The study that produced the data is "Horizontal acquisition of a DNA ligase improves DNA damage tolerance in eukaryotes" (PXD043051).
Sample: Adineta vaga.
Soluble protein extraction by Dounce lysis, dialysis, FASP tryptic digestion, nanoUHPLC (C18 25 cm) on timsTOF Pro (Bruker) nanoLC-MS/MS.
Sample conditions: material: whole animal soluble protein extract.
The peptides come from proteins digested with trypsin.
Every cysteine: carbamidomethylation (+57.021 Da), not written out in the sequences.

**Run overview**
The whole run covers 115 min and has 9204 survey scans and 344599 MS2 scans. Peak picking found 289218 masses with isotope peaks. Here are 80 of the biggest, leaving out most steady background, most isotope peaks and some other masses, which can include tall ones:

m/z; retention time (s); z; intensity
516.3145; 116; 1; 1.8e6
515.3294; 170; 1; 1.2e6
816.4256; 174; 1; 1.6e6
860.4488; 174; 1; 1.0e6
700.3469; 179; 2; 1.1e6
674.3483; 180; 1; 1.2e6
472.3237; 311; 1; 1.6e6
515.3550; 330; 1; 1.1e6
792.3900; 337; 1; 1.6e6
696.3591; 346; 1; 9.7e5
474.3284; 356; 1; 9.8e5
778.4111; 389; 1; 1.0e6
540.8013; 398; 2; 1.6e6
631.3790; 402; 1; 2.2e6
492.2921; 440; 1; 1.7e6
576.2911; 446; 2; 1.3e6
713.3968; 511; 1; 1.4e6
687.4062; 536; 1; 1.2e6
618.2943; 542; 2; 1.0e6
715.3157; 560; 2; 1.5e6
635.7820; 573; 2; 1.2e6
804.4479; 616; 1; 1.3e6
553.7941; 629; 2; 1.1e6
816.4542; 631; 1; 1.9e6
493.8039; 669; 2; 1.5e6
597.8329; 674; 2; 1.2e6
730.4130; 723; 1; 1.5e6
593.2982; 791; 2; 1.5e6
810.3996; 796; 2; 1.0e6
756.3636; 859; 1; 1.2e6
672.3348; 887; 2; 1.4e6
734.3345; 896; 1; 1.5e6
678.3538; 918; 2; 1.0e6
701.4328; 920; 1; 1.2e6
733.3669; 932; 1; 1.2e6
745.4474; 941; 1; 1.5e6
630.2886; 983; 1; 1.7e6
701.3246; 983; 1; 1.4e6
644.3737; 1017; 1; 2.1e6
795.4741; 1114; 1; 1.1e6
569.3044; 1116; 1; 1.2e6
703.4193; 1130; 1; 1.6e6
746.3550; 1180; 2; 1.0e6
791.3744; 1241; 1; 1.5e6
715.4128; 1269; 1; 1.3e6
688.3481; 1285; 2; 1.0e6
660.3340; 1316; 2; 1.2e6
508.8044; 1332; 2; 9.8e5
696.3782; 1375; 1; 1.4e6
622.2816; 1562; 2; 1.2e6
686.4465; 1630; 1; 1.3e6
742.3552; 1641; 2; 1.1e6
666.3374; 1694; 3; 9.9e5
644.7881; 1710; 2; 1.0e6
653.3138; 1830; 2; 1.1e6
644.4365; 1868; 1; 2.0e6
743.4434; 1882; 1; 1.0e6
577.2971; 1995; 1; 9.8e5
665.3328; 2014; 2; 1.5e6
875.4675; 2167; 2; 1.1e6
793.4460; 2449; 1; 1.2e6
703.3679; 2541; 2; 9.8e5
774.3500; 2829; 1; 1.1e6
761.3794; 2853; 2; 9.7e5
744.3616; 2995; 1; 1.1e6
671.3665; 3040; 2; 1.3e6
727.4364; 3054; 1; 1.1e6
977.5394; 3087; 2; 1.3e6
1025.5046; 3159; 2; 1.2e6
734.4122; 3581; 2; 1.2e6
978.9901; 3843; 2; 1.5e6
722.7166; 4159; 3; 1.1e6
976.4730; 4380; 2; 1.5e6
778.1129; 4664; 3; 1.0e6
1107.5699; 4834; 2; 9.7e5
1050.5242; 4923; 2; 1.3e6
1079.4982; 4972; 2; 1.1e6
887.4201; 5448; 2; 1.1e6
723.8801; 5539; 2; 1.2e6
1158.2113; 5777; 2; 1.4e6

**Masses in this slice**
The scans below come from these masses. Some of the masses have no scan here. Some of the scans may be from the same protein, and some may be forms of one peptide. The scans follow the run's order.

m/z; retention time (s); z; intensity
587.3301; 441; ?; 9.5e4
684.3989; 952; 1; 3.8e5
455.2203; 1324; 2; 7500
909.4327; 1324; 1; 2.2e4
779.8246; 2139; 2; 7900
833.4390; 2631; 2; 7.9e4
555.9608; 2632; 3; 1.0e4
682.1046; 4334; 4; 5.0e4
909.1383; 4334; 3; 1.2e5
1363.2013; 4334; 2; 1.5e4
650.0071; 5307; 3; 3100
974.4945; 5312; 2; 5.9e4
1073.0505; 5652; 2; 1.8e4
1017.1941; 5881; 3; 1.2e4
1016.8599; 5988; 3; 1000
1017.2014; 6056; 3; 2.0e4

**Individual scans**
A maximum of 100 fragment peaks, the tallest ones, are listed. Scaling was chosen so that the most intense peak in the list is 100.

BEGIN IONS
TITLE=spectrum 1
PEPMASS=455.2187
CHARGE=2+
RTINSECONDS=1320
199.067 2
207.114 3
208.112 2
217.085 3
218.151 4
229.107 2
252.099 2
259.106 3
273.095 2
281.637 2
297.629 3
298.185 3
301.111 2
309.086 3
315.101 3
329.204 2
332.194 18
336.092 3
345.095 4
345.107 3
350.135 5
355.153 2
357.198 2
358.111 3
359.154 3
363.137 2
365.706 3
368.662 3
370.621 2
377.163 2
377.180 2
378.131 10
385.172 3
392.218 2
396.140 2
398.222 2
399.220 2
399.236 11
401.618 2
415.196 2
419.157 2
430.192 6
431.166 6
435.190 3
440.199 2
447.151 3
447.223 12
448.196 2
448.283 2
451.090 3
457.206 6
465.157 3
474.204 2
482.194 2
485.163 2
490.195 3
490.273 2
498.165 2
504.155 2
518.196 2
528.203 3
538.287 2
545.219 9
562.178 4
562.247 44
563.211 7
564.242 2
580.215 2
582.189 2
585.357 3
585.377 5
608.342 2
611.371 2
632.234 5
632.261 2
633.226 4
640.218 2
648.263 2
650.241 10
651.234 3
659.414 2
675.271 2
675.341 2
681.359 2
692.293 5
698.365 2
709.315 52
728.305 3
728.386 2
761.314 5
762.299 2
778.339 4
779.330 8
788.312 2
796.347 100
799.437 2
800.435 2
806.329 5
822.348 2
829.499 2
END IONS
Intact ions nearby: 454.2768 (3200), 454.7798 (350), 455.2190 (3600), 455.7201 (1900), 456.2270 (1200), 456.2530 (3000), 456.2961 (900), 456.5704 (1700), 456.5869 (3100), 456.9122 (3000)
Peak identities: 218.151 -> y2, 332.194 -> y3, 447.223 -> y4, 562.247 -> y5, 709.315 -> y6, 796.347 -> y7, 692.293 -> b6, 430.192 -> y4-NH3, 545.219 -> y5-NH3, 778.339 -> y7-H2O, 779.330 -> y7-NH3, 675.271 -> b6-NH3, 345.107 -> internal-DDN, 350.135 -> internal-SFD, 378.131 -> internal-FDD
Interpretation: LSFDDNAK (probable)
From: Succinate--CoA ligase [GDP-forming] subunit beta, mitochondrial (EDS130_LOCUS8621, A0A813XYJ7, Adineta ricciae)

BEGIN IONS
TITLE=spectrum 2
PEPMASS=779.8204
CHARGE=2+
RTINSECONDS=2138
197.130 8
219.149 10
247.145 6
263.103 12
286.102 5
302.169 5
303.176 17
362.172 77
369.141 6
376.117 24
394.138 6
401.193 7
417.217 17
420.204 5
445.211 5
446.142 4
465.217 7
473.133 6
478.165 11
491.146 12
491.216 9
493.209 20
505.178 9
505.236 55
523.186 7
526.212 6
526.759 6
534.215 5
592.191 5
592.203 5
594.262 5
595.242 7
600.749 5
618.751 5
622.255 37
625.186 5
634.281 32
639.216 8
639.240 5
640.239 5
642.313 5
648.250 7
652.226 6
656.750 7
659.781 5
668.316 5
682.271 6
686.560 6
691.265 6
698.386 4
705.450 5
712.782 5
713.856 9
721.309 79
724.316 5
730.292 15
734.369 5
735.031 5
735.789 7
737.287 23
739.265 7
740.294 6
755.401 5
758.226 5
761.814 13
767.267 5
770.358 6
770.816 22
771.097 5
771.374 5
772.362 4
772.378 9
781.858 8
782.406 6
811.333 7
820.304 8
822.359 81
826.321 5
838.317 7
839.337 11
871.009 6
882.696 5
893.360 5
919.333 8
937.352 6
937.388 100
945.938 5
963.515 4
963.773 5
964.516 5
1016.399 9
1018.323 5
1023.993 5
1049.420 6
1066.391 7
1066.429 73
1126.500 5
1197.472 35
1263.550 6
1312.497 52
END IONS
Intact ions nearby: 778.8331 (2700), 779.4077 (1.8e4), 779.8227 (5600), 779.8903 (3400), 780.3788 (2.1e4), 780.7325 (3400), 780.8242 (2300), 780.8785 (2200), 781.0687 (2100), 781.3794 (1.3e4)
Peak identities: 303.176 -> y2, 505.236 -> y4, 634.281 -> y5, 721.309 -> y6, 822.359 -> y7, 937.388 -> y8, 1066.429 -> y9, 1197.472 -> y10, 1312.497 -> y11, 656.750 -> y11(2+), 730.292 -> y12(2+), 247.145 -> b2, 362.172 -> b3, 493.209 -> b4, 622.255 -> b5, 737.287 -> b6, 219.149 -> a2, 465.217 -> a4, 594.262 -> a5, 770.816 -> p-H2O(2+), 263.103 -> internal-FD, 376.117 -> internal-DME, 491.146 -> internal-DMED, 523.186 -> internal-FDME
Interpretation: VFDMEDTSESDQR (confident)
From: Succinate--CoA ligase [GDP-forming] subunit beta, mitochondrial (EDS130_LOCUS8621, A0A813XYJ7, Adineta ricciae)

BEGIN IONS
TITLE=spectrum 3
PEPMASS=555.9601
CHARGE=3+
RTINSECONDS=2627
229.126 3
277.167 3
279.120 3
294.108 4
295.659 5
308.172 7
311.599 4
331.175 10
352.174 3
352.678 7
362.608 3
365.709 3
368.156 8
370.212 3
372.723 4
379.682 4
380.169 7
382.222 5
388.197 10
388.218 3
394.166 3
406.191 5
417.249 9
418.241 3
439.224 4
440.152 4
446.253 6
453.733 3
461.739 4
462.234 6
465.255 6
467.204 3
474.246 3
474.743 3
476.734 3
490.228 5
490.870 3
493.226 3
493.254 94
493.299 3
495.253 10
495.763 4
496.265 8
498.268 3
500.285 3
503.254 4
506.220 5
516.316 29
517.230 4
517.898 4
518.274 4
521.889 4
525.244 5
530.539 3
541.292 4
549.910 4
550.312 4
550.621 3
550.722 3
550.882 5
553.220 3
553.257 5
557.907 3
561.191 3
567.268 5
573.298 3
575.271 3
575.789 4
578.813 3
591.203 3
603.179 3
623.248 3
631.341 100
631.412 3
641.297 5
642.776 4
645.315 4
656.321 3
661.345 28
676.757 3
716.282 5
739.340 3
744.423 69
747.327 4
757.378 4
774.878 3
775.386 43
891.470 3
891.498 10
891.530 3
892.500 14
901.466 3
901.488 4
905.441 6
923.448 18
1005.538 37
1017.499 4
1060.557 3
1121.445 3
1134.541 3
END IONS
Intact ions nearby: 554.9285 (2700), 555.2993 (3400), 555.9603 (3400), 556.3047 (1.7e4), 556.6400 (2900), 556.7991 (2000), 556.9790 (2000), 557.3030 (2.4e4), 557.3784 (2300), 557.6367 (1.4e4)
Peak identities: 417.249 -> y5, 516.316 -> y6, 631.341 -> y7, 744.423 -> y8, 372.723 -> y8(2+), 891.498 -> y9, 446.253 -> y9(2+), 1005.538 -> y10, 308.172 -> b3, 493.254 -> b5, 295.659 -> b6(2+), 661.345 -> b7, 331.175 -> b7(2+), 775.386 -> b8, 388.197 -> b8(2+), 461.739 -> b9(2+), 518.274 -> b10(2+), 575.789 -> b11(2+), 578.813 -> y12-NH3(2+), 757.378 -> b8-H2O, 379.682 -> b8-NH3(2+), 905.441 -> b9-NH3, 567.268 -> b11-NH3(2+), 645.315 -> b13-NH3(2+), 380.169 -> internal-HGGQ
Interpretation: LHGGQPANFLDVGGGVK (confident)
From: Succinate--CoA ligase [GDP-forming] subunit beta, mitochondrial (EDS130_LOCUS8621, A0A813XYJ7, Adineta ricciae)

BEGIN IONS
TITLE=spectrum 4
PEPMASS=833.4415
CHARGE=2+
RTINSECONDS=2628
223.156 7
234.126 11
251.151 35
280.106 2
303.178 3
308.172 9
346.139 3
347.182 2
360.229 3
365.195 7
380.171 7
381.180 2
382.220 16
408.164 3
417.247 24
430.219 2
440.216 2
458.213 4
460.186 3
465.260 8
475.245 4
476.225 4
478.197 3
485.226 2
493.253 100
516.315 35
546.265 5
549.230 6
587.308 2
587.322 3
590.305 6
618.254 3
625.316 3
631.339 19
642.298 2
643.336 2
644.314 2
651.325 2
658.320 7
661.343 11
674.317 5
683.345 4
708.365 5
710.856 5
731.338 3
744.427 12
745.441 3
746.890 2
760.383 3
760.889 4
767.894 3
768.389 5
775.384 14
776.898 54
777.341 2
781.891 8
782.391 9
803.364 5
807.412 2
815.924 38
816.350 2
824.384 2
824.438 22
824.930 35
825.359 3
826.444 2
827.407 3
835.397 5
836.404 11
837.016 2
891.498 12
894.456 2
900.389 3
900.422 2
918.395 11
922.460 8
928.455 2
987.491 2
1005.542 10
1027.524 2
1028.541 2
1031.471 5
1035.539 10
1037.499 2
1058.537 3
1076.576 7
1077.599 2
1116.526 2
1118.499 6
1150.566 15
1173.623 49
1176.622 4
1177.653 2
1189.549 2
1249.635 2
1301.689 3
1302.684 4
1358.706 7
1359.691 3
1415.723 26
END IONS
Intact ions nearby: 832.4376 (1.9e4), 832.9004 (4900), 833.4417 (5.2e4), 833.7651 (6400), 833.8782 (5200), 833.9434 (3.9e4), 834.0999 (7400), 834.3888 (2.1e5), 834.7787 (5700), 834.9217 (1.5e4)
The same neutral mass as scan 3, in a different charge state and at about the same time. Shared peaks include scan 3's b7, b8, y5, y6, y7, y8, y9 and y10.
Peak identities: 360.229 -> y4, 417.247 -> y5, 516.315 -> y6, 631.339 -> y7, 744.427 -> y8, 891.498 -> y9, 1005.542 -> y10, 1076.576 -> y11, 1173.623 -> y12, 587.322 -> y12(2+), 1301.689 -> y13, 1358.706 -> y14, 1415.723 -> y15, 708.365 -> y15(2+), 776.898 -> y16(2+), 251.151 -> b2, 308.172 -> b3, 365.195 -> b4, 493.253 -> b5, 590.305 -> b6, 661.343 -> b7, 775.384 -> b8, 922.460 -> b9, 1035.539 -> b10, 1150.566 -> b11, 1249.635 -> b12, 625.316 -> b12(2+), 710.856 -> b15(2+), 760.383 -> b16(2+), 767.894 -> y16-H2O(2+), 768.389 -> y16-NH3(2+), 347.182 -> b4-H2O, 475.245 -> b5-H2O, 476.225 -> b5-NH3, 643.336 -> b7-H2O, 644.314 -> b7-NH3, 223.156 -> a2, 465.260 -> a5, 894.456 -> a9, 824.438 -> p-H2O(2+), 824.930 -> p-NH3(2+), 380.171 -> internal-HGGQ, 658.320 -> internal-PANFLD, 760.889 -> b16(2+) iso1, 1302.684 -> y13 iso1
Interpretation: LHGGQPANFLDVGGGVK (confident)
From: Succinate--CoA ligase [GDP-forming] subunit beta, mitochondrial (EDS130_LOCUS8621, A0A813XYJ7, Adineta ricciae)

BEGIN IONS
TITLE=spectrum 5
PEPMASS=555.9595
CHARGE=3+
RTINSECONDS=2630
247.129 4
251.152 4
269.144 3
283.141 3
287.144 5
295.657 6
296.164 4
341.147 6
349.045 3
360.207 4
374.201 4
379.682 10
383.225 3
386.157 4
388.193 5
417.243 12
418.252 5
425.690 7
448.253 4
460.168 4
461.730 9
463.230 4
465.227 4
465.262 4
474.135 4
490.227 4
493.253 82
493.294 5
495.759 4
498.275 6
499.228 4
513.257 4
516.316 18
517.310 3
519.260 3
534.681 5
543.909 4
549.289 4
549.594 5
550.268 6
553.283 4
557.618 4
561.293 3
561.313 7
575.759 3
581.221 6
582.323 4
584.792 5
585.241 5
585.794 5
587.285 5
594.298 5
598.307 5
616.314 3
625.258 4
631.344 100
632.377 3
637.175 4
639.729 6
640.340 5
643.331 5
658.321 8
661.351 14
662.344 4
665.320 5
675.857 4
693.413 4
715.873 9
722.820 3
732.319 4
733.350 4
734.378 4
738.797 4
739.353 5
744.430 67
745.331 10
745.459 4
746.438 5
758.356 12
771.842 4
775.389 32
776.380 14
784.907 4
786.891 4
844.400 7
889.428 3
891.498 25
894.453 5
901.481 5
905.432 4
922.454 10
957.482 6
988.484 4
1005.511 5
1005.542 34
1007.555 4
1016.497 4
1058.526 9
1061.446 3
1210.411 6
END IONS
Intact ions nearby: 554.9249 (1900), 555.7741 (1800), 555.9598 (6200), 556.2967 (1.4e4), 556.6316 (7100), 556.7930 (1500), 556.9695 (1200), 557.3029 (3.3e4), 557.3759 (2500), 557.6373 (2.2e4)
The same precursor as scan 3 and at about the same time. The peaks in common include scan 3's b8(2+), b9(2+), y5, y6, y7, y8, y9 and y10.
Peak identities: 417.243 -> y5, 516.316 -> y6, 631.344 -> y7, 744.430 -> y8, 891.498 -> y9, 1005.542 -> y10, 251.152 -> b2, 493.253 -> b5, 247.129 -> b5(2+), 295.657 -> b6(2+), 661.351 -> b7, 775.389 -> b8, 388.193 -> b8(2+), 922.454 -> b9, 461.730 -> b9(2+), 287.144 -> b6-NH3(2+), 643.331 -> b7-H2O, 758.356 -> b8-NH3, 379.682 -> b8-NH3(2+), 905.432 -> b9-NH3, 616.314 -> b12-H2O(2+), 465.262 -> a5, 283.141 -> internal-GQP, 658.321 -> internal-PANFLD
Interpretation: LHGGQPANFLDVGGGVK (confident)
From: Succinate--CoA ligase [GDP-forming] subunit beta, mitochondrial (EDS130_LOCUS8621, A0A813XYJ7, Adineta ricciae)

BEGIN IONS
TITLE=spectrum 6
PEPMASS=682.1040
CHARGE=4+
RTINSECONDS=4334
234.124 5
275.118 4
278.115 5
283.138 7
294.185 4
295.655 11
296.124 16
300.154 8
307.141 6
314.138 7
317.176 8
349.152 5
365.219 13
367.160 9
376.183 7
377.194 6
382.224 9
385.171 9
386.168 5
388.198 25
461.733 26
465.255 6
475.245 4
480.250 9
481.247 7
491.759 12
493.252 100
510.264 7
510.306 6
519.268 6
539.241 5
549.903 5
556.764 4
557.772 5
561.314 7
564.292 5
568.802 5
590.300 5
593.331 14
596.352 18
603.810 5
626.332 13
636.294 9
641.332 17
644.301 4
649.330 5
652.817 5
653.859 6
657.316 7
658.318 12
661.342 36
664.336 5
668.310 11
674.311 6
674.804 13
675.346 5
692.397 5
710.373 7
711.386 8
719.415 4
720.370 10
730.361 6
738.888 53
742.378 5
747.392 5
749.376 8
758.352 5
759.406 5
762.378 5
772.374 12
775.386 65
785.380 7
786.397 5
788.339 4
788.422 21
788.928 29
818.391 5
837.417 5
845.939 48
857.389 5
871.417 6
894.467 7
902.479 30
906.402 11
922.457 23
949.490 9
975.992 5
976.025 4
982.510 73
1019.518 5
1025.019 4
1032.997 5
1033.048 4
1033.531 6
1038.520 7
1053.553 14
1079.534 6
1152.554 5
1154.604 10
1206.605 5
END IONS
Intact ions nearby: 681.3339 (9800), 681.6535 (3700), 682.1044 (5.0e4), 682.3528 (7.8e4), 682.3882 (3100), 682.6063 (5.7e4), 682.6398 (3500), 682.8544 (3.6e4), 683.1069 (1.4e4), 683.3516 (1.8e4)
Compared with scan 4, the neutral mass is about 1059.52 Da heavier. Shared peaks include scan 4's b5, b6, b7, b8 and b9.
Peak identities: 294.185 -> y2, 365.219 -> y3, 480.250 -> y4, 593.331 -> y5, 692.397 -> y6, 949.490 -> y8, 475.245 -> y8(2+), 603.810 -> y10(2+), 710.373 -> y13(2+), 738.888 -> y14(2+), 788.422 -> y15(2+), 845.939 -> y16(2+), 564.292 -> y16(3+), 902.479 -> y17(2+), 976.025 -> y18(2+), 1033.048 -> y19(2+), 493.252 -> b5, 590.300 -> b6, 295.655 -> b6(2+), 661.342 -> b7, 775.386 -> b8, 388.198 -> b8(2+), 922.457 -> b9, 461.733 -> b9(2+), 749.376 -> b22(3+), 730.361 -> y14-NH3(2+), 837.417 -> y16-NH3(2+), 758.352 -> b8-NH3, 465.255 -> a5, 747.392 -> a8, 283.138 -> internal-GQP, 300.154 -> internal-LDA, 658.318 -> internal-PANFLD, 788.928 -> y15(2+) iso1
Interpretation: LHGGQPANFLDVGGGVKEEQVLDAFK (confident)
From: Succinate--CoA ligase [GDP-forming] subunit beta, mitochondrial (EDS130_LOCUS8621, A0A813XYJ7, Adineta ricciae)

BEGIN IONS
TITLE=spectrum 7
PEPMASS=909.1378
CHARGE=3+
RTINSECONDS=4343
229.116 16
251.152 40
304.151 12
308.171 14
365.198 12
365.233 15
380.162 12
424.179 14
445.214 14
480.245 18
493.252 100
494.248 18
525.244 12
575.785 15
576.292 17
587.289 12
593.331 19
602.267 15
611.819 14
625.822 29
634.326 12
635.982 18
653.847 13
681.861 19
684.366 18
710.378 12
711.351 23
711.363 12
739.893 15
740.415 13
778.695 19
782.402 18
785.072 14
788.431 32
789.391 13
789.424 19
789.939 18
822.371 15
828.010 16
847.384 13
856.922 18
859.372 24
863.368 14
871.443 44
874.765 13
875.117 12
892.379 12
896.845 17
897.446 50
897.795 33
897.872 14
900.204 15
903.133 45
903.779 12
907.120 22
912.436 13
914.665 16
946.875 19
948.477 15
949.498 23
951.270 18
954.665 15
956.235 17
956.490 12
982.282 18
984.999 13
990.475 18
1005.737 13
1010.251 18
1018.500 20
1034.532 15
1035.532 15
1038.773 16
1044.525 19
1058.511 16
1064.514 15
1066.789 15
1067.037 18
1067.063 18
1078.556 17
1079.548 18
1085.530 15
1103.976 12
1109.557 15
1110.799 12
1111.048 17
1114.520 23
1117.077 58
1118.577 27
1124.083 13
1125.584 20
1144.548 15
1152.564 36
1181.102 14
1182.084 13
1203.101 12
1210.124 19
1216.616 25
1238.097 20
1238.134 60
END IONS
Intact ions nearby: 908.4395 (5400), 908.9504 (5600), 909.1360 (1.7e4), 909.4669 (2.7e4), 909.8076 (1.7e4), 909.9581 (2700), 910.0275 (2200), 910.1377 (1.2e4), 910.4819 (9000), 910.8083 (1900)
Same neutral mass as scan 6, in a different charge state and at about the same time. Shared peaks include scan 6's b5, y4, y5, y8, y13(2+) and y15(2+).
Peak identities: 480.245 -> y4, 593.331 -> y5, 949.498 -> y8, 1078.556 -> y9, 681.861 -> y12(2+), 710.378 -> y13(2+), 788.431 -> y15(2+), 1117.077 -> y21(2+), 1238.134 -> y24(2+), 871.443 -> y25(3+), 251.152 -> b2, 308.171 -> b3, 365.198 -> b4, 493.252 -> b5, 1035.532 -> b10, 575.785 -> b11(2+), 1067.037 -> b21(2+), 1181.102 -> b23(2+), 1216.616 -> b24(2+), 1018.500 -> b10-NH3, 1058.511 -> b21-NH3(2+), 903.133 -> p-H2O(3+), 576.292 -> b11(2+) iso1
Interpretation: LHGGQPANFLDVGGGVKEEQVLDAFK (confident)
From: Succinate--CoA ligase [GDP-forming] subunit beta, mitochondrial (EDS130_LOCUS8621, A0A813XYJ7, Adineta ricciae)

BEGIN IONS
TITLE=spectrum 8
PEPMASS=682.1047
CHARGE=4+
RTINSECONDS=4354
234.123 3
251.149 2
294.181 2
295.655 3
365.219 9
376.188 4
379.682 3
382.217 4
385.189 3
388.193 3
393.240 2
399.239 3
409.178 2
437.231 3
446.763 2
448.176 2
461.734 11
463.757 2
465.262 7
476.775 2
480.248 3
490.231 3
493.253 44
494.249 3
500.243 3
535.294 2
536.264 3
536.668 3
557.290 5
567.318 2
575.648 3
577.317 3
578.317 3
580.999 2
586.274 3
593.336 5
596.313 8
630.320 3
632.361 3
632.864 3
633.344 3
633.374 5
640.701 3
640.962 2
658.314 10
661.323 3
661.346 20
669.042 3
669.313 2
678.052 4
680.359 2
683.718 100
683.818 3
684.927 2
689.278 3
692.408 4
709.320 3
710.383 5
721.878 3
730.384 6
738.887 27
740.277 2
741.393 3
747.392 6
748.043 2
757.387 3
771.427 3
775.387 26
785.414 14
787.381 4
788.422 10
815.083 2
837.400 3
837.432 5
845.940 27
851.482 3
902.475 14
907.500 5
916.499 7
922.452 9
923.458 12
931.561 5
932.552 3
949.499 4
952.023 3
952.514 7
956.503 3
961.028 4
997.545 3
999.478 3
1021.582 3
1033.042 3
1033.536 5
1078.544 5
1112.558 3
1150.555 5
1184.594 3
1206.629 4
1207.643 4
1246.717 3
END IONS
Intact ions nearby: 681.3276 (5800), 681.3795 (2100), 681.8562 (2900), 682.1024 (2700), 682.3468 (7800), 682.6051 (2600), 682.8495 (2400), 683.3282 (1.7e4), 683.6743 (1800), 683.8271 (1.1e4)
Same neutral mass as scan 7, at another charge and at about the same time. Recurring here: that scan's b2, b5, y4, y5, y8, y9, y13(2+) and y15(2+).
Peak identities: 294.181 -> y2, 365.219 -> y3, 480.248 -> y4, 593.336 -> y5, 692.408 -> y6, 949.499 -> y8, 1078.544 -> y9, 1206.629 -> y10, 710.383 -> y13(2+), 738.887 -> y14(2+), 788.422 -> y15(2+), 845.940 -> y16(2+), 902.475 -> y17(2+), 1033.042 -> y19(2+), 251.149 -> b2, 493.253 -> b5, 295.655 -> b6(2+), 661.346 -> b7, 775.387 -> b8, 388.193 -> b8(2+), 922.452 -> b9, 461.734 -> b9(2+), 1150.555 -> b11, 730.384 -> y14-NH3(2+), 837.432 -> y16-NH3(2+), 757.387 -> b8-H2O, 379.682 -> b8-NH3(2+), 633.344 -> a7, 747.392 -> a8, 376.188 -> internal-FLD, 490.231 -> internal-NFLD, 1033.536 -> y19(2+) iso1, 1207.643 -> y10 iso1
Interpretation: LHGGQPANFLDVGGGVKEEQVLDAFK (confident)
From: Succinate--CoA ligase [GDP-forming] subunit beta, mitochondrial (EDS130_LOCUS8621, A0A813XYJ7, Adineta ricciae)

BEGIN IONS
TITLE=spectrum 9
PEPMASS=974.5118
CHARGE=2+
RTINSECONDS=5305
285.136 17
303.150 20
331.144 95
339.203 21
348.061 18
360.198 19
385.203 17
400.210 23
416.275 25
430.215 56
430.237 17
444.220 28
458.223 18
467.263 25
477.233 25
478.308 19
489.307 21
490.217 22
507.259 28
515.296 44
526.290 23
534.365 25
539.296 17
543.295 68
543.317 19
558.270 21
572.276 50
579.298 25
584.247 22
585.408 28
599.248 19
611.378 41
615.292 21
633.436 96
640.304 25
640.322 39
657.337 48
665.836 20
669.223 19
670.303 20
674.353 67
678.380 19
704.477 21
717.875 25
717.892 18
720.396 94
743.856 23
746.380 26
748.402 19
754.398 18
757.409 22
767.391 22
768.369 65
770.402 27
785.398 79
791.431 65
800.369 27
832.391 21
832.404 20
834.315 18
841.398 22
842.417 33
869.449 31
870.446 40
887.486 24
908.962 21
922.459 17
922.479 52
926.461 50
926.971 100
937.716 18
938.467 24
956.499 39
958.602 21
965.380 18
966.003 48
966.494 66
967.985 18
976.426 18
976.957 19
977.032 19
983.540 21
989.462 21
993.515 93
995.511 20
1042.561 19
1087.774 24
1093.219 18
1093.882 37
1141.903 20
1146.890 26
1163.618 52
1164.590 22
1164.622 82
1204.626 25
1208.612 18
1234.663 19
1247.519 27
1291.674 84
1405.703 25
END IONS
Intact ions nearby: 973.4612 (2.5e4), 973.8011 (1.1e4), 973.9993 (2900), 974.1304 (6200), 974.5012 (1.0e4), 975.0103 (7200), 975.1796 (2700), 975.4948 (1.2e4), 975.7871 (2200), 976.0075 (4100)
Peak identities: 720.396 -> y6, 791.431 -> y7, 922.479 -> y8, 993.515 -> y9, 1163.618 -> y11, 1234.663 -> y12, 1291.674 -> y13, 1405.703 -> y14, 331.144 -> b3, 444.220 -> b4, 543.295 -> b5, 657.337 -> b6, 785.398 -> b8, 842.417 -> b9, 908.962 -> y18-H2O(2+), 640.304 -> b6-NH3, 767.391 -> b8-H2O, 768.369 -> b8-NH3, 938.467 -> b10-NH3, 303.150 -> a3, 966.003 -> p-NH3(2+), 430.215 -> internal-GCLV
Interpretation: IGCLVNGAGLAMATMDIIK (confident)
From: Succinate--CoA ligase [GDP-forming] subunit beta, mitochondrial (EDS130_LOCUS8621, A0A813XYJ7, Adineta ricciae)

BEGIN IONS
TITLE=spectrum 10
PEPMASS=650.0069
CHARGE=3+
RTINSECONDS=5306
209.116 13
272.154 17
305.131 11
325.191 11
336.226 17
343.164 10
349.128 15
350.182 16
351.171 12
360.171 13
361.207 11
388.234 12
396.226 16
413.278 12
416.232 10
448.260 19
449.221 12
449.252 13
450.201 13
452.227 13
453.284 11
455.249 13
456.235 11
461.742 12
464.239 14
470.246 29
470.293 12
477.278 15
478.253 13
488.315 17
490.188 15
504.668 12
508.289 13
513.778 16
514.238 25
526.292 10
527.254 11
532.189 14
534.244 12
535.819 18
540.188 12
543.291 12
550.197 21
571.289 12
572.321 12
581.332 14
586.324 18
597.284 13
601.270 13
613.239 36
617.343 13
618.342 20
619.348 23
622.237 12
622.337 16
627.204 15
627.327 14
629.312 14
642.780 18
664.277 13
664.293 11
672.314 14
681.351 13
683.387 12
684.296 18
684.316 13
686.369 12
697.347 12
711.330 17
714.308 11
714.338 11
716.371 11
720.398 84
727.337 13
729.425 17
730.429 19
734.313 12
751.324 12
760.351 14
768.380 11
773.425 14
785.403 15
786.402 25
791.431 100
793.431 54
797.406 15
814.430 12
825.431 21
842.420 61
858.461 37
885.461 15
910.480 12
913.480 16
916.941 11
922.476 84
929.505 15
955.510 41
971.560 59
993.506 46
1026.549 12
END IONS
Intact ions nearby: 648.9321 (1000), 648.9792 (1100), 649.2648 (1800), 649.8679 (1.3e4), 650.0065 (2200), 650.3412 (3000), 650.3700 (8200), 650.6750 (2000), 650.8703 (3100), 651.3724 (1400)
The same neutral mass as scan 9, in a different charge state and at about the same time. The peaks in common include that scan's b5, b8, b9, y6, y7, y8 and y9.
Peak identities: 488.315 -> y4, 619.348 -> y5, 720.398 -> y6, 791.431 -> y7, 396.226 -> y7(2+), 922.476 -> y8, 461.742 -> y8(2+), 993.506 -> y9, 543.291 -> b5, 785.403 -> b8, 842.420 -> b9, 955.510 -> b10, 1026.549 -> b11, 470.293 -> y4-H2O, 773.425 -> y7-H2O, 697.347 -> b7-NH3, 768.380 -> b8-NH3, 814.430 -> a9
Interpretation: IGCLVNGAGLAMATMDIIK (confident)
From: Succinate--CoA ligase [GDP-forming] subunit beta, mitochondrial (EDS130_LOCUS8621, A0A813XYJ7, Adineta ricciae)

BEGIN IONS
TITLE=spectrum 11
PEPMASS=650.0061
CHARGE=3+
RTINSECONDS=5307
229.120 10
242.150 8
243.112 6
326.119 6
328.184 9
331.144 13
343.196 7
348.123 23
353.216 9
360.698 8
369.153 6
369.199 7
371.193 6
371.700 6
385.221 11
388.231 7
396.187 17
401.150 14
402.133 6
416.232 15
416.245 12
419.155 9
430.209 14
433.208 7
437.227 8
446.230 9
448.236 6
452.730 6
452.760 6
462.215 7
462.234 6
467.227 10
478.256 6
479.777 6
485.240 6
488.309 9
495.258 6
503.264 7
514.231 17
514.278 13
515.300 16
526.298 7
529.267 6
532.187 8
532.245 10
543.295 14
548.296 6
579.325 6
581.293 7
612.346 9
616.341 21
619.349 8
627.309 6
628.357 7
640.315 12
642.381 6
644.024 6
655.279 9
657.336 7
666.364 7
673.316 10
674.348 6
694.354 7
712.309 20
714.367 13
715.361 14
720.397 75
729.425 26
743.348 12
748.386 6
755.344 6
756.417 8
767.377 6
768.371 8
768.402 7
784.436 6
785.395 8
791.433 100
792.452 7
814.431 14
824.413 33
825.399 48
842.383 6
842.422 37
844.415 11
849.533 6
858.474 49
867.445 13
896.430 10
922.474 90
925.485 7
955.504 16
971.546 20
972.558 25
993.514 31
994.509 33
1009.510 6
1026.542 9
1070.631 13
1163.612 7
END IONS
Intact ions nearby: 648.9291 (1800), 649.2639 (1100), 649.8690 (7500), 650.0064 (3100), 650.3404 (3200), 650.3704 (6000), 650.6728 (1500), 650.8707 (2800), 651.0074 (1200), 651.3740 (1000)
Same precursor as scan 10 and at about the same time. The peaks in common include scan 10's b10, b11, y4, y5, y6, y7, y8 and y9.
Peak identities: 488.309 -> y4, 619.349 -> y5, 720.397 -> y6, 360.698 -> y6(2+), 791.433 -> y7, 922.474 -> y8, 993.514 -> y9, 1163.612 -> y11, 331.144 -> b3, 543.295 -> b5, 657.336 -> b6, 714.367 -> b7, 785.395 -> b8, 842.422 -> b9, 955.504 -> b10, 1026.542 -> b11, 452.730 -> y8-H2O(2+), 694.354 -> y14-H2O(2+), 640.315 -> b6-NH3, 768.371 -> b8-NH3, 824.413 -> b9-H2O, 825.399 -> b9-NH3, 1009.510 -> b11-NH3, 515.300 -> a5, 814.431 -> a9, 229.120 -> internal-DI, 242.150 -> internal-AGL, 348.123 -> internal-TMD, 994.509 -> y9 iso1
Interpretation: IGCLVNGAGLAMATMDIIK (confident)
From: Succinate--CoA ligase [GDP-forming] subunit beta, mitochondrial (EDS130_LOCUS8621, A0A813XYJ7, Adineta ricciae)

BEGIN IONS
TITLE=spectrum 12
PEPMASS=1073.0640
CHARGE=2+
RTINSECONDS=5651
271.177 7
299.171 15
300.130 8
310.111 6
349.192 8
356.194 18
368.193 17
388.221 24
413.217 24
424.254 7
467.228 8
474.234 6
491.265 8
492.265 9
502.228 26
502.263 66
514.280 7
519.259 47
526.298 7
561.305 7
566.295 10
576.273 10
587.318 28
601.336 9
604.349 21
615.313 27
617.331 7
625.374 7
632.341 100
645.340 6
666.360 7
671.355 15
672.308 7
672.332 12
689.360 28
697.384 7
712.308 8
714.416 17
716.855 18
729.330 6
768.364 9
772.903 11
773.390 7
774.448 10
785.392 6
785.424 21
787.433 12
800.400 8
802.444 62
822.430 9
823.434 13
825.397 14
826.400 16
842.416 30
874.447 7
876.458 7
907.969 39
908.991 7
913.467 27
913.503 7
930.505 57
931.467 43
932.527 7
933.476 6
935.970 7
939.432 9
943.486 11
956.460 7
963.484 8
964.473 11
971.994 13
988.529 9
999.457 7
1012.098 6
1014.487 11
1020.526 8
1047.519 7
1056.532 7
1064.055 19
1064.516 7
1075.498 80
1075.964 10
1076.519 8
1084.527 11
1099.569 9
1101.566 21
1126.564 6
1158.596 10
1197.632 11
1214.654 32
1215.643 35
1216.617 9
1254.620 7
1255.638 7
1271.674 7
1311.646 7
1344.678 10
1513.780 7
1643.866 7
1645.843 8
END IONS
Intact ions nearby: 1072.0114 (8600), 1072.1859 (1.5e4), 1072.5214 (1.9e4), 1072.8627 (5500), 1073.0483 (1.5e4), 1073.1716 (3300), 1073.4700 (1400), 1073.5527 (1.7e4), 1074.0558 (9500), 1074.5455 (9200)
Peak identities: 388.221 -> y5, 502.263 -> y6, 601.336 -> y7, 714.416 -> y8, 874.447 -> y9, 931.467 -> y10, 1158.596 -> y12, 1513.780 -> y16, 356.194 -> b4, 519.259 -> b5, 632.341 -> b6, 689.360 -> b7, 802.444 -> b8, 930.505 -> b9, 1101.566 -> b11, 1214.654 -> b12, 1271.674 -> b13, 1643.866 -> b16, 697.384 -> y8-NH3, 502.228 -> b5-NH3, 615.313 -> b6-NH3, 671.355 -> b7-H2O, 672.332 -> b7-NH3, 785.424 -> b8-NH3, 1197.632 -> b12-NH3, 491.265 -> a5, 604.349 -> a6, 774.448 -> a8, 1064.055 -> p-H2O(2+), 299.171 -> internal-GLQ, 300.130 -> internal-QGN, 413.217 -> internal-LQGN
Interpretation: AGLNYIGLQGNIGCLVNGAGLA (confident)
From: Succinate--CoA ligase [GDP-forming] subunit beta, mitochondrial (EDS130_LOCUS8621, A0A813XYJ7, Adineta ricciae)

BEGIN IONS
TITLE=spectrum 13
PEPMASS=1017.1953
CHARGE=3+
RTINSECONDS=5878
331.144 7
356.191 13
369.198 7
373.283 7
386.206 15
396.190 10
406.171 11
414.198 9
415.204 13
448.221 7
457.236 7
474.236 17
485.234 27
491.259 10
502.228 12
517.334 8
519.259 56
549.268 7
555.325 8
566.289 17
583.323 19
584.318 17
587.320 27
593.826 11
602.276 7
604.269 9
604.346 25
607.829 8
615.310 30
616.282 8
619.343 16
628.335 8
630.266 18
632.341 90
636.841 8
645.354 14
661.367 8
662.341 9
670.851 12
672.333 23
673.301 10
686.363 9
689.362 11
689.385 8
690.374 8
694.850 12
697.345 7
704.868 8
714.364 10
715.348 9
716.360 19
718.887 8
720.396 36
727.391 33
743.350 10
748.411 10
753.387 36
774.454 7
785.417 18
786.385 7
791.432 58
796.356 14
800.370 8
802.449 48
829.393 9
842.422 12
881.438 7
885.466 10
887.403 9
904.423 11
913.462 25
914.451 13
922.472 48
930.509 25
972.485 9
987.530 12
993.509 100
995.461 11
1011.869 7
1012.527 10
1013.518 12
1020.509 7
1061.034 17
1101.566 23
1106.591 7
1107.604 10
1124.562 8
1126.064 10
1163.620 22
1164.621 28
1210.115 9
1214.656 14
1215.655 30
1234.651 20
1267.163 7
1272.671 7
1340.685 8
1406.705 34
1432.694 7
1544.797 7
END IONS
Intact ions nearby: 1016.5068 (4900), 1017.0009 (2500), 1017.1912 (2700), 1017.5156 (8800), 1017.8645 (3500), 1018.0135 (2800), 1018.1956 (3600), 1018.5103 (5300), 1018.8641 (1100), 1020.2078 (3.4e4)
Compared with scan 12, the neutral mass is about 904.45 Da heavier. The peaks in common include that scan's b4, b5, b6, b7, b8, b9, b11 and b12. Shifted by that mass: scan 12's y6 to 1406.705 (y14 here).
Peak identities: 373.283 -> y3, 619.343 -> y5, 720.396 -> y6, 791.432 -> y7, 922.472 -> y8, 993.509 -> y9, 1106.591 -> y10, 1163.620 -> y11, 1234.651 -> y12, 1406.705 -> y14, 753.387 -> y15(2+), 1124.562 -> y22(2+), 356.191 -> b4, 519.259 -> b5, 632.341 -> b6, 689.362 -> b7, 802.449 -> b8, 930.509 -> b9, 987.530 -> b10, 1101.566 -> b11, 1214.656 -> b12, 1544.797 -> b15, 694.850 -> y14-H2O(2+), 881.438 -> y17-NH3(2+), 502.228 -> b5-NH3, 615.310 -> b6-NH3, 672.333 -> b7-NH3, 785.417 -> b8-NH3, 913.462 -> b9-NH3, 491.259 -> a5, 604.346 -> a6, 661.367 -> a7, 774.454 -> a8, 331.144 -> internal-IGC, 448.221 -> internal-GLNY, 1164.621 -> y11 iso1
Interpretation: AGLNYIGLQGNIGCLVN(deam)GAGLAMATMDIIK (probable)
From: Succinate--CoA ligase [GDP-forming] subunit beta, mitochondrial (EDS130_LOCUS8621, A0A813XYJ7, Adineta ricciae)

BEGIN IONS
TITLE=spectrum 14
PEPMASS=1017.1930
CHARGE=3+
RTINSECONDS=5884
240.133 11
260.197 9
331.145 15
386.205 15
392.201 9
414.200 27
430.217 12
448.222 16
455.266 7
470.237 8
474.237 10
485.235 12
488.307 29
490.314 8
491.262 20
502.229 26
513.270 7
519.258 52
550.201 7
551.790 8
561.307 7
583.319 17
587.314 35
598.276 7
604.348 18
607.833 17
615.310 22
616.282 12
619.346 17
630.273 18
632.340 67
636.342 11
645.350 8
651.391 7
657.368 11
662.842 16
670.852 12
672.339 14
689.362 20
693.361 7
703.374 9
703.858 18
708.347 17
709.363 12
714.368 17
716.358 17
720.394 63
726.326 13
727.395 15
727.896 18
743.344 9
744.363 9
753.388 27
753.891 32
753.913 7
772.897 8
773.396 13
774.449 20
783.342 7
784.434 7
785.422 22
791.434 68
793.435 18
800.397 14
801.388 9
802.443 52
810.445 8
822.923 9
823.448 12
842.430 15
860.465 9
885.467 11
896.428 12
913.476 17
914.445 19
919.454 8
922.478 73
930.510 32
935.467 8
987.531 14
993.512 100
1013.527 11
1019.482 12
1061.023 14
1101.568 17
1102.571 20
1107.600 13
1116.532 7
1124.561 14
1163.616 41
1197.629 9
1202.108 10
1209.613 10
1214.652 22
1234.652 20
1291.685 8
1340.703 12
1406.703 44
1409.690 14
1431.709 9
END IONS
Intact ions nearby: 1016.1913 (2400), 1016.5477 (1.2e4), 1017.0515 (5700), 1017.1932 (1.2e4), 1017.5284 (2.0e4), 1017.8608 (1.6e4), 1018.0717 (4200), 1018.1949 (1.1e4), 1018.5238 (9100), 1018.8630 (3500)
Same precursor as scan 13 and at about the same time. The peaks in common include scan 13's y7, y8, y9, y11, y12, y14, y15(2+) and y22(2+).
Peak identities: 260.197 -> y2, 488.307 -> y4, 619.346 -> y5, 720.394 -> y6, 791.434 -> y7, 922.478 -> y8, 993.512 -> y9, 1163.616 -> y11, 1234.652 -> y12, 1291.685 -> y13, 1406.703 -> y14, 703.858 -> y14(2+), 753.388 -> y15(2+), 1124.561 -> y22(2+), 1209.613 -> y24(2+), 519.258 -> b5, 632.340 -> b6, 689.362 -> b7, 802.443 -> b8, 930.510 -> b9, 987.531 -> b10, 1101.568 -> b11, 1214.652 -> b12, 1431.709 -> b14, 703.374 -> y6-NH3, 502.229 -> b5-NH3, 615.310 -> b6-NH3, 672.339 -> b7-NH3, 784.434 -> b8-H2O, 785.422 -> b8-NH3, 913.476 -> b9-NH3, 1197.629 -> b12-NH3, 491.262 -> a5, 604.348 -> a6, 774.449 -> a8, 331.145 -> internal-IGC, 448.222 -> internal-GLNY, 753.891 -> y15(2+) iso1, 1102.571 -> b11 iso1
Interpretation: AGLNYIGLQGNIGCLVN(deam)GAGLAMATMDIIK (confident)
From: Succinate--CoA ligase [GDP-forming] subunit beta, mitochondrial (EDS130_LOCUS8621, A0A813XYJ7, Adineta ricciae)

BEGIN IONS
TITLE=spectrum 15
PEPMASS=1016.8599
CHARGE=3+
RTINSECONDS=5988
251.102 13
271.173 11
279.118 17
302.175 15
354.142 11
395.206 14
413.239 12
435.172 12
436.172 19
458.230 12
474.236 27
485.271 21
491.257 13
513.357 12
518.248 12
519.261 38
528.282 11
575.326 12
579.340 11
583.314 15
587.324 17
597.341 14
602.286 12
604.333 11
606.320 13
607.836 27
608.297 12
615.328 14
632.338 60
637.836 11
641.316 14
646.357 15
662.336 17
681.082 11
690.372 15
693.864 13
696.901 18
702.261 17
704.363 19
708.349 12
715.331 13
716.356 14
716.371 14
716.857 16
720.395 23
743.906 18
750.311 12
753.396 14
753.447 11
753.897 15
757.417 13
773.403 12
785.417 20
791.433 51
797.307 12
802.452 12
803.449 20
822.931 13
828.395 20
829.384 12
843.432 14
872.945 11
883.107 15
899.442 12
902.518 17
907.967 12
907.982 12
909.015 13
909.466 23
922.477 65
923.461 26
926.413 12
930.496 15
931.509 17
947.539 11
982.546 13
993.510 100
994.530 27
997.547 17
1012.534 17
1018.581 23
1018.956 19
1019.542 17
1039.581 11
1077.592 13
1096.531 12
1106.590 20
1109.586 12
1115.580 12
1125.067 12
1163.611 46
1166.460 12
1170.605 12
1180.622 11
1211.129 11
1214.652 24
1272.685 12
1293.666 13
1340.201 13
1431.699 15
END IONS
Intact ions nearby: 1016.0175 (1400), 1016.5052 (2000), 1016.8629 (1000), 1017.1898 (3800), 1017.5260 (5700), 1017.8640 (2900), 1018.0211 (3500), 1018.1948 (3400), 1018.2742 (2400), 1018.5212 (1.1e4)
Compared with scan 14, the neutral mass is about 1.00 Da lighter. Recurring here: scan 14's b9, b12, b14, y6, y7, y8, y9 and y11.
Peak identities: 720.395 -> y6, 791.433 -> y7, 922.477 -> y8, 993.510 -> y9, 1106.590 -> y10, 1163.611 -> y11, 1180.622 -> y23(2+), 519.261 -> b5, 632.338 -> b6, 802.452 -> b8, 930.496 -> b9, 1214.652 -> b12, 1431.699 -> b14, 637.836 -> y13-NH3(2+), 743.906 -> y15-H2O(2+), 909.466 -> y18-NH3(2+), 785.417 -> b8-NH3, 491.257 -> a5, 435.172 -> internal-MATM
Interpretation: AGLNYIGLQGNIGCLVNGAGLAMATMDIIK (probable)
From: Succinate--CoA ligase [GDP-forming] subunit beta, mitochondrial (EDS130_LOCUS8621, A0A813XYJ7, Adineta ricciae)

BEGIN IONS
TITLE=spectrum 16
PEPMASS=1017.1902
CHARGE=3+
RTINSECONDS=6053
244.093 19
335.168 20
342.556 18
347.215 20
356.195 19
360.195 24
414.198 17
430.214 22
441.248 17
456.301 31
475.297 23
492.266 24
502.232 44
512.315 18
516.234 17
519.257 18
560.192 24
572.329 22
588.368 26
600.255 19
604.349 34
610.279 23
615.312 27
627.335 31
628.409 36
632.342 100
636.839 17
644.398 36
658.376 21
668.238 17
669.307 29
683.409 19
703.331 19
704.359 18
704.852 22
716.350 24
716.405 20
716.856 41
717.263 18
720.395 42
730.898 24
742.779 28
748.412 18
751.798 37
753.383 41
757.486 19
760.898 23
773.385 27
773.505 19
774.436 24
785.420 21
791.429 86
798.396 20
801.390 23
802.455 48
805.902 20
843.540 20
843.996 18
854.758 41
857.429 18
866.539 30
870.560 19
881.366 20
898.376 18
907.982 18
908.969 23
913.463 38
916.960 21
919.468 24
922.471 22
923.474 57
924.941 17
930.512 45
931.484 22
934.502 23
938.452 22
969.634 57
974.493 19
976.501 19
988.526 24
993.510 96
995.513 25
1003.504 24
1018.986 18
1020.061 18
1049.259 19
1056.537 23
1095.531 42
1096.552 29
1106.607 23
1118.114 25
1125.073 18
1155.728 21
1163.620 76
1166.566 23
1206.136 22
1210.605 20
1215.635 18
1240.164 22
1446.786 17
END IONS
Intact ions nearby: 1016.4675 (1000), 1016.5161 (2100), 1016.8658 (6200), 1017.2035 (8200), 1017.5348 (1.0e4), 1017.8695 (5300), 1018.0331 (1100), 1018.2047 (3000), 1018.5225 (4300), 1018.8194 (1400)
Peak identities: 720.395 -> y6, 791.429 -> y7, 922.471 -> y8, 993.510 -> y9, 1106.607 -> y10, 1163.620 -> y11, 974.493 -> y19(2+), 356.195 -> b4, 519.257 -> b5, 632.342 -> b6, 802.455 -> b8, 931.484 -> b9, 988.526 -> b10, 1215.635 -> b12, 976.501 -> y9-NH3, 908.969 -> y18-H2O(2+), 502.232 -> b5-NH3, 615.312 -> b6-NH3, 785.420 -> b8-NH3, 913.463 -> b9-H2O, 604.349 -> a6, 414.198 -> internal-LQ(deam)GN, 430.214 -> internal-GCLV
Interpretation: AGLNYIGLQ(deam)GNIGCLVNGAGLAMATMDIIK (possible) / AGLNYIGLQGN(deam)IGCLVNGAGLAMATMDIIK (unlikely) / AGLNYIGLQGNIGCLVN(deam)GAGLAMATMDIIK (unlikely)
From: Succinate--CoA ligase [GDP-forming] subunit beta, mitochondrial (EDS130_LOCUS8621, A0A813XYJ7, Adineta ricciae)

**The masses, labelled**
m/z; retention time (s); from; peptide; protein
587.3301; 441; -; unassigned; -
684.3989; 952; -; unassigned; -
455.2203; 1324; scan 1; LSFDDNAK; Succinate--CoA ligase [GDP-forming] subunit beta, mitochondrial (A0A813XYJ7)
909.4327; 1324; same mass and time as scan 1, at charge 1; LSFDDNAK; Succinate--CoA ligase [GDP-forming] subunit beta, mitochondrial (A0A813XYJ7)
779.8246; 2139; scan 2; VFDMEDTSESDQR; Succinate--CoA ligase [GDP-forming] subunit beta, mitochondrial (A0A813XYJ7)
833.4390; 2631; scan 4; LHGGQPANFLDVGGGVK; Succinate--CoA ligase [GDP-forming] subunit beta, mitochondrial (A0A813XYJ7)
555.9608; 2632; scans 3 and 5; LHGGQPANFLDVGGGVK; Succinate--CoA ligase [GDP-forming] subunit beta, mitochondrial (A0A813XYJ7)
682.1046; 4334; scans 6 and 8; LHGGQPANFLDVGGGVKEEQVLDAFK; Succinate--CoA ligase [GDP-forming] subunit beta, mitochondrial (A0A813XYJ7)
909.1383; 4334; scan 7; LHGGQPANFLDVGGGVKEEQVLDAFK; Succinate--CoA ligase [GDP-forming] subunit beta, mitochondrial (A0A813XYJ7)
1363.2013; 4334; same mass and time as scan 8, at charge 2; LHGGQPANFLDVGGGVKEEQVLDAFK; Succinate--CoA ligase [GDP-forming] subunit beta, mitochondrial (A0A813XYJ7)
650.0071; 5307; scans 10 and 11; IGCLVNGAGLAMATMDIIK; Succinate--CoA ligase [GDP-forming] subunit beta, mitochondrial (A0A813XYJ7)
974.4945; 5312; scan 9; IGCLVNGAGLAMATMDIIK; Succinate--CoA ligase [GDP-forming] subunit beta, mitochondrial (A0A813XYJ7)
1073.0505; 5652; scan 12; AGLNYIGLQGNIGCLVNGAGLA; Succinate--CoA ligase [GDP-forming] subunit beta, mitochondrial (A0A813XYJ7)
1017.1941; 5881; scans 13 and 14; AGLNYIGLQGNIGCLVN(deam)GAGLAMATMDIIK; Succinate--CoA ligase [GDP-forming] subunit beta, mitochondrial (A0A813XYJ7)
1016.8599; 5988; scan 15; AGLNYIGLQGNIGCLVNGAGLAMATMDIIK; Succinate--CoA ligase [GDP-forming] subunit beta, mitochondrial (A0A813XYJ7)
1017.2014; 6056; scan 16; AGLNYIGLQ(deam)GNIGCLVNGAGLAMATMDIIK (site uncertain); Succinate--CoA ligase [GDP-forming] subunit beta, mitochondrial (A0A813XYJ7)

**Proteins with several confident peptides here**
- Scans 1, 2, 3, 4, 5, 6, 7, 8, 9, 10, 11, 12, 13, 14, 15 and 16: 7 peptides of Succinate--CoA ligase [GDP-forming] subunit beta, mitochondrial (EDS130_LOCUS8621, A0A813XYJ7, Adineta ricciae). These scans cover residues 259-266, 272-284 and 291-346 of its 432 residues.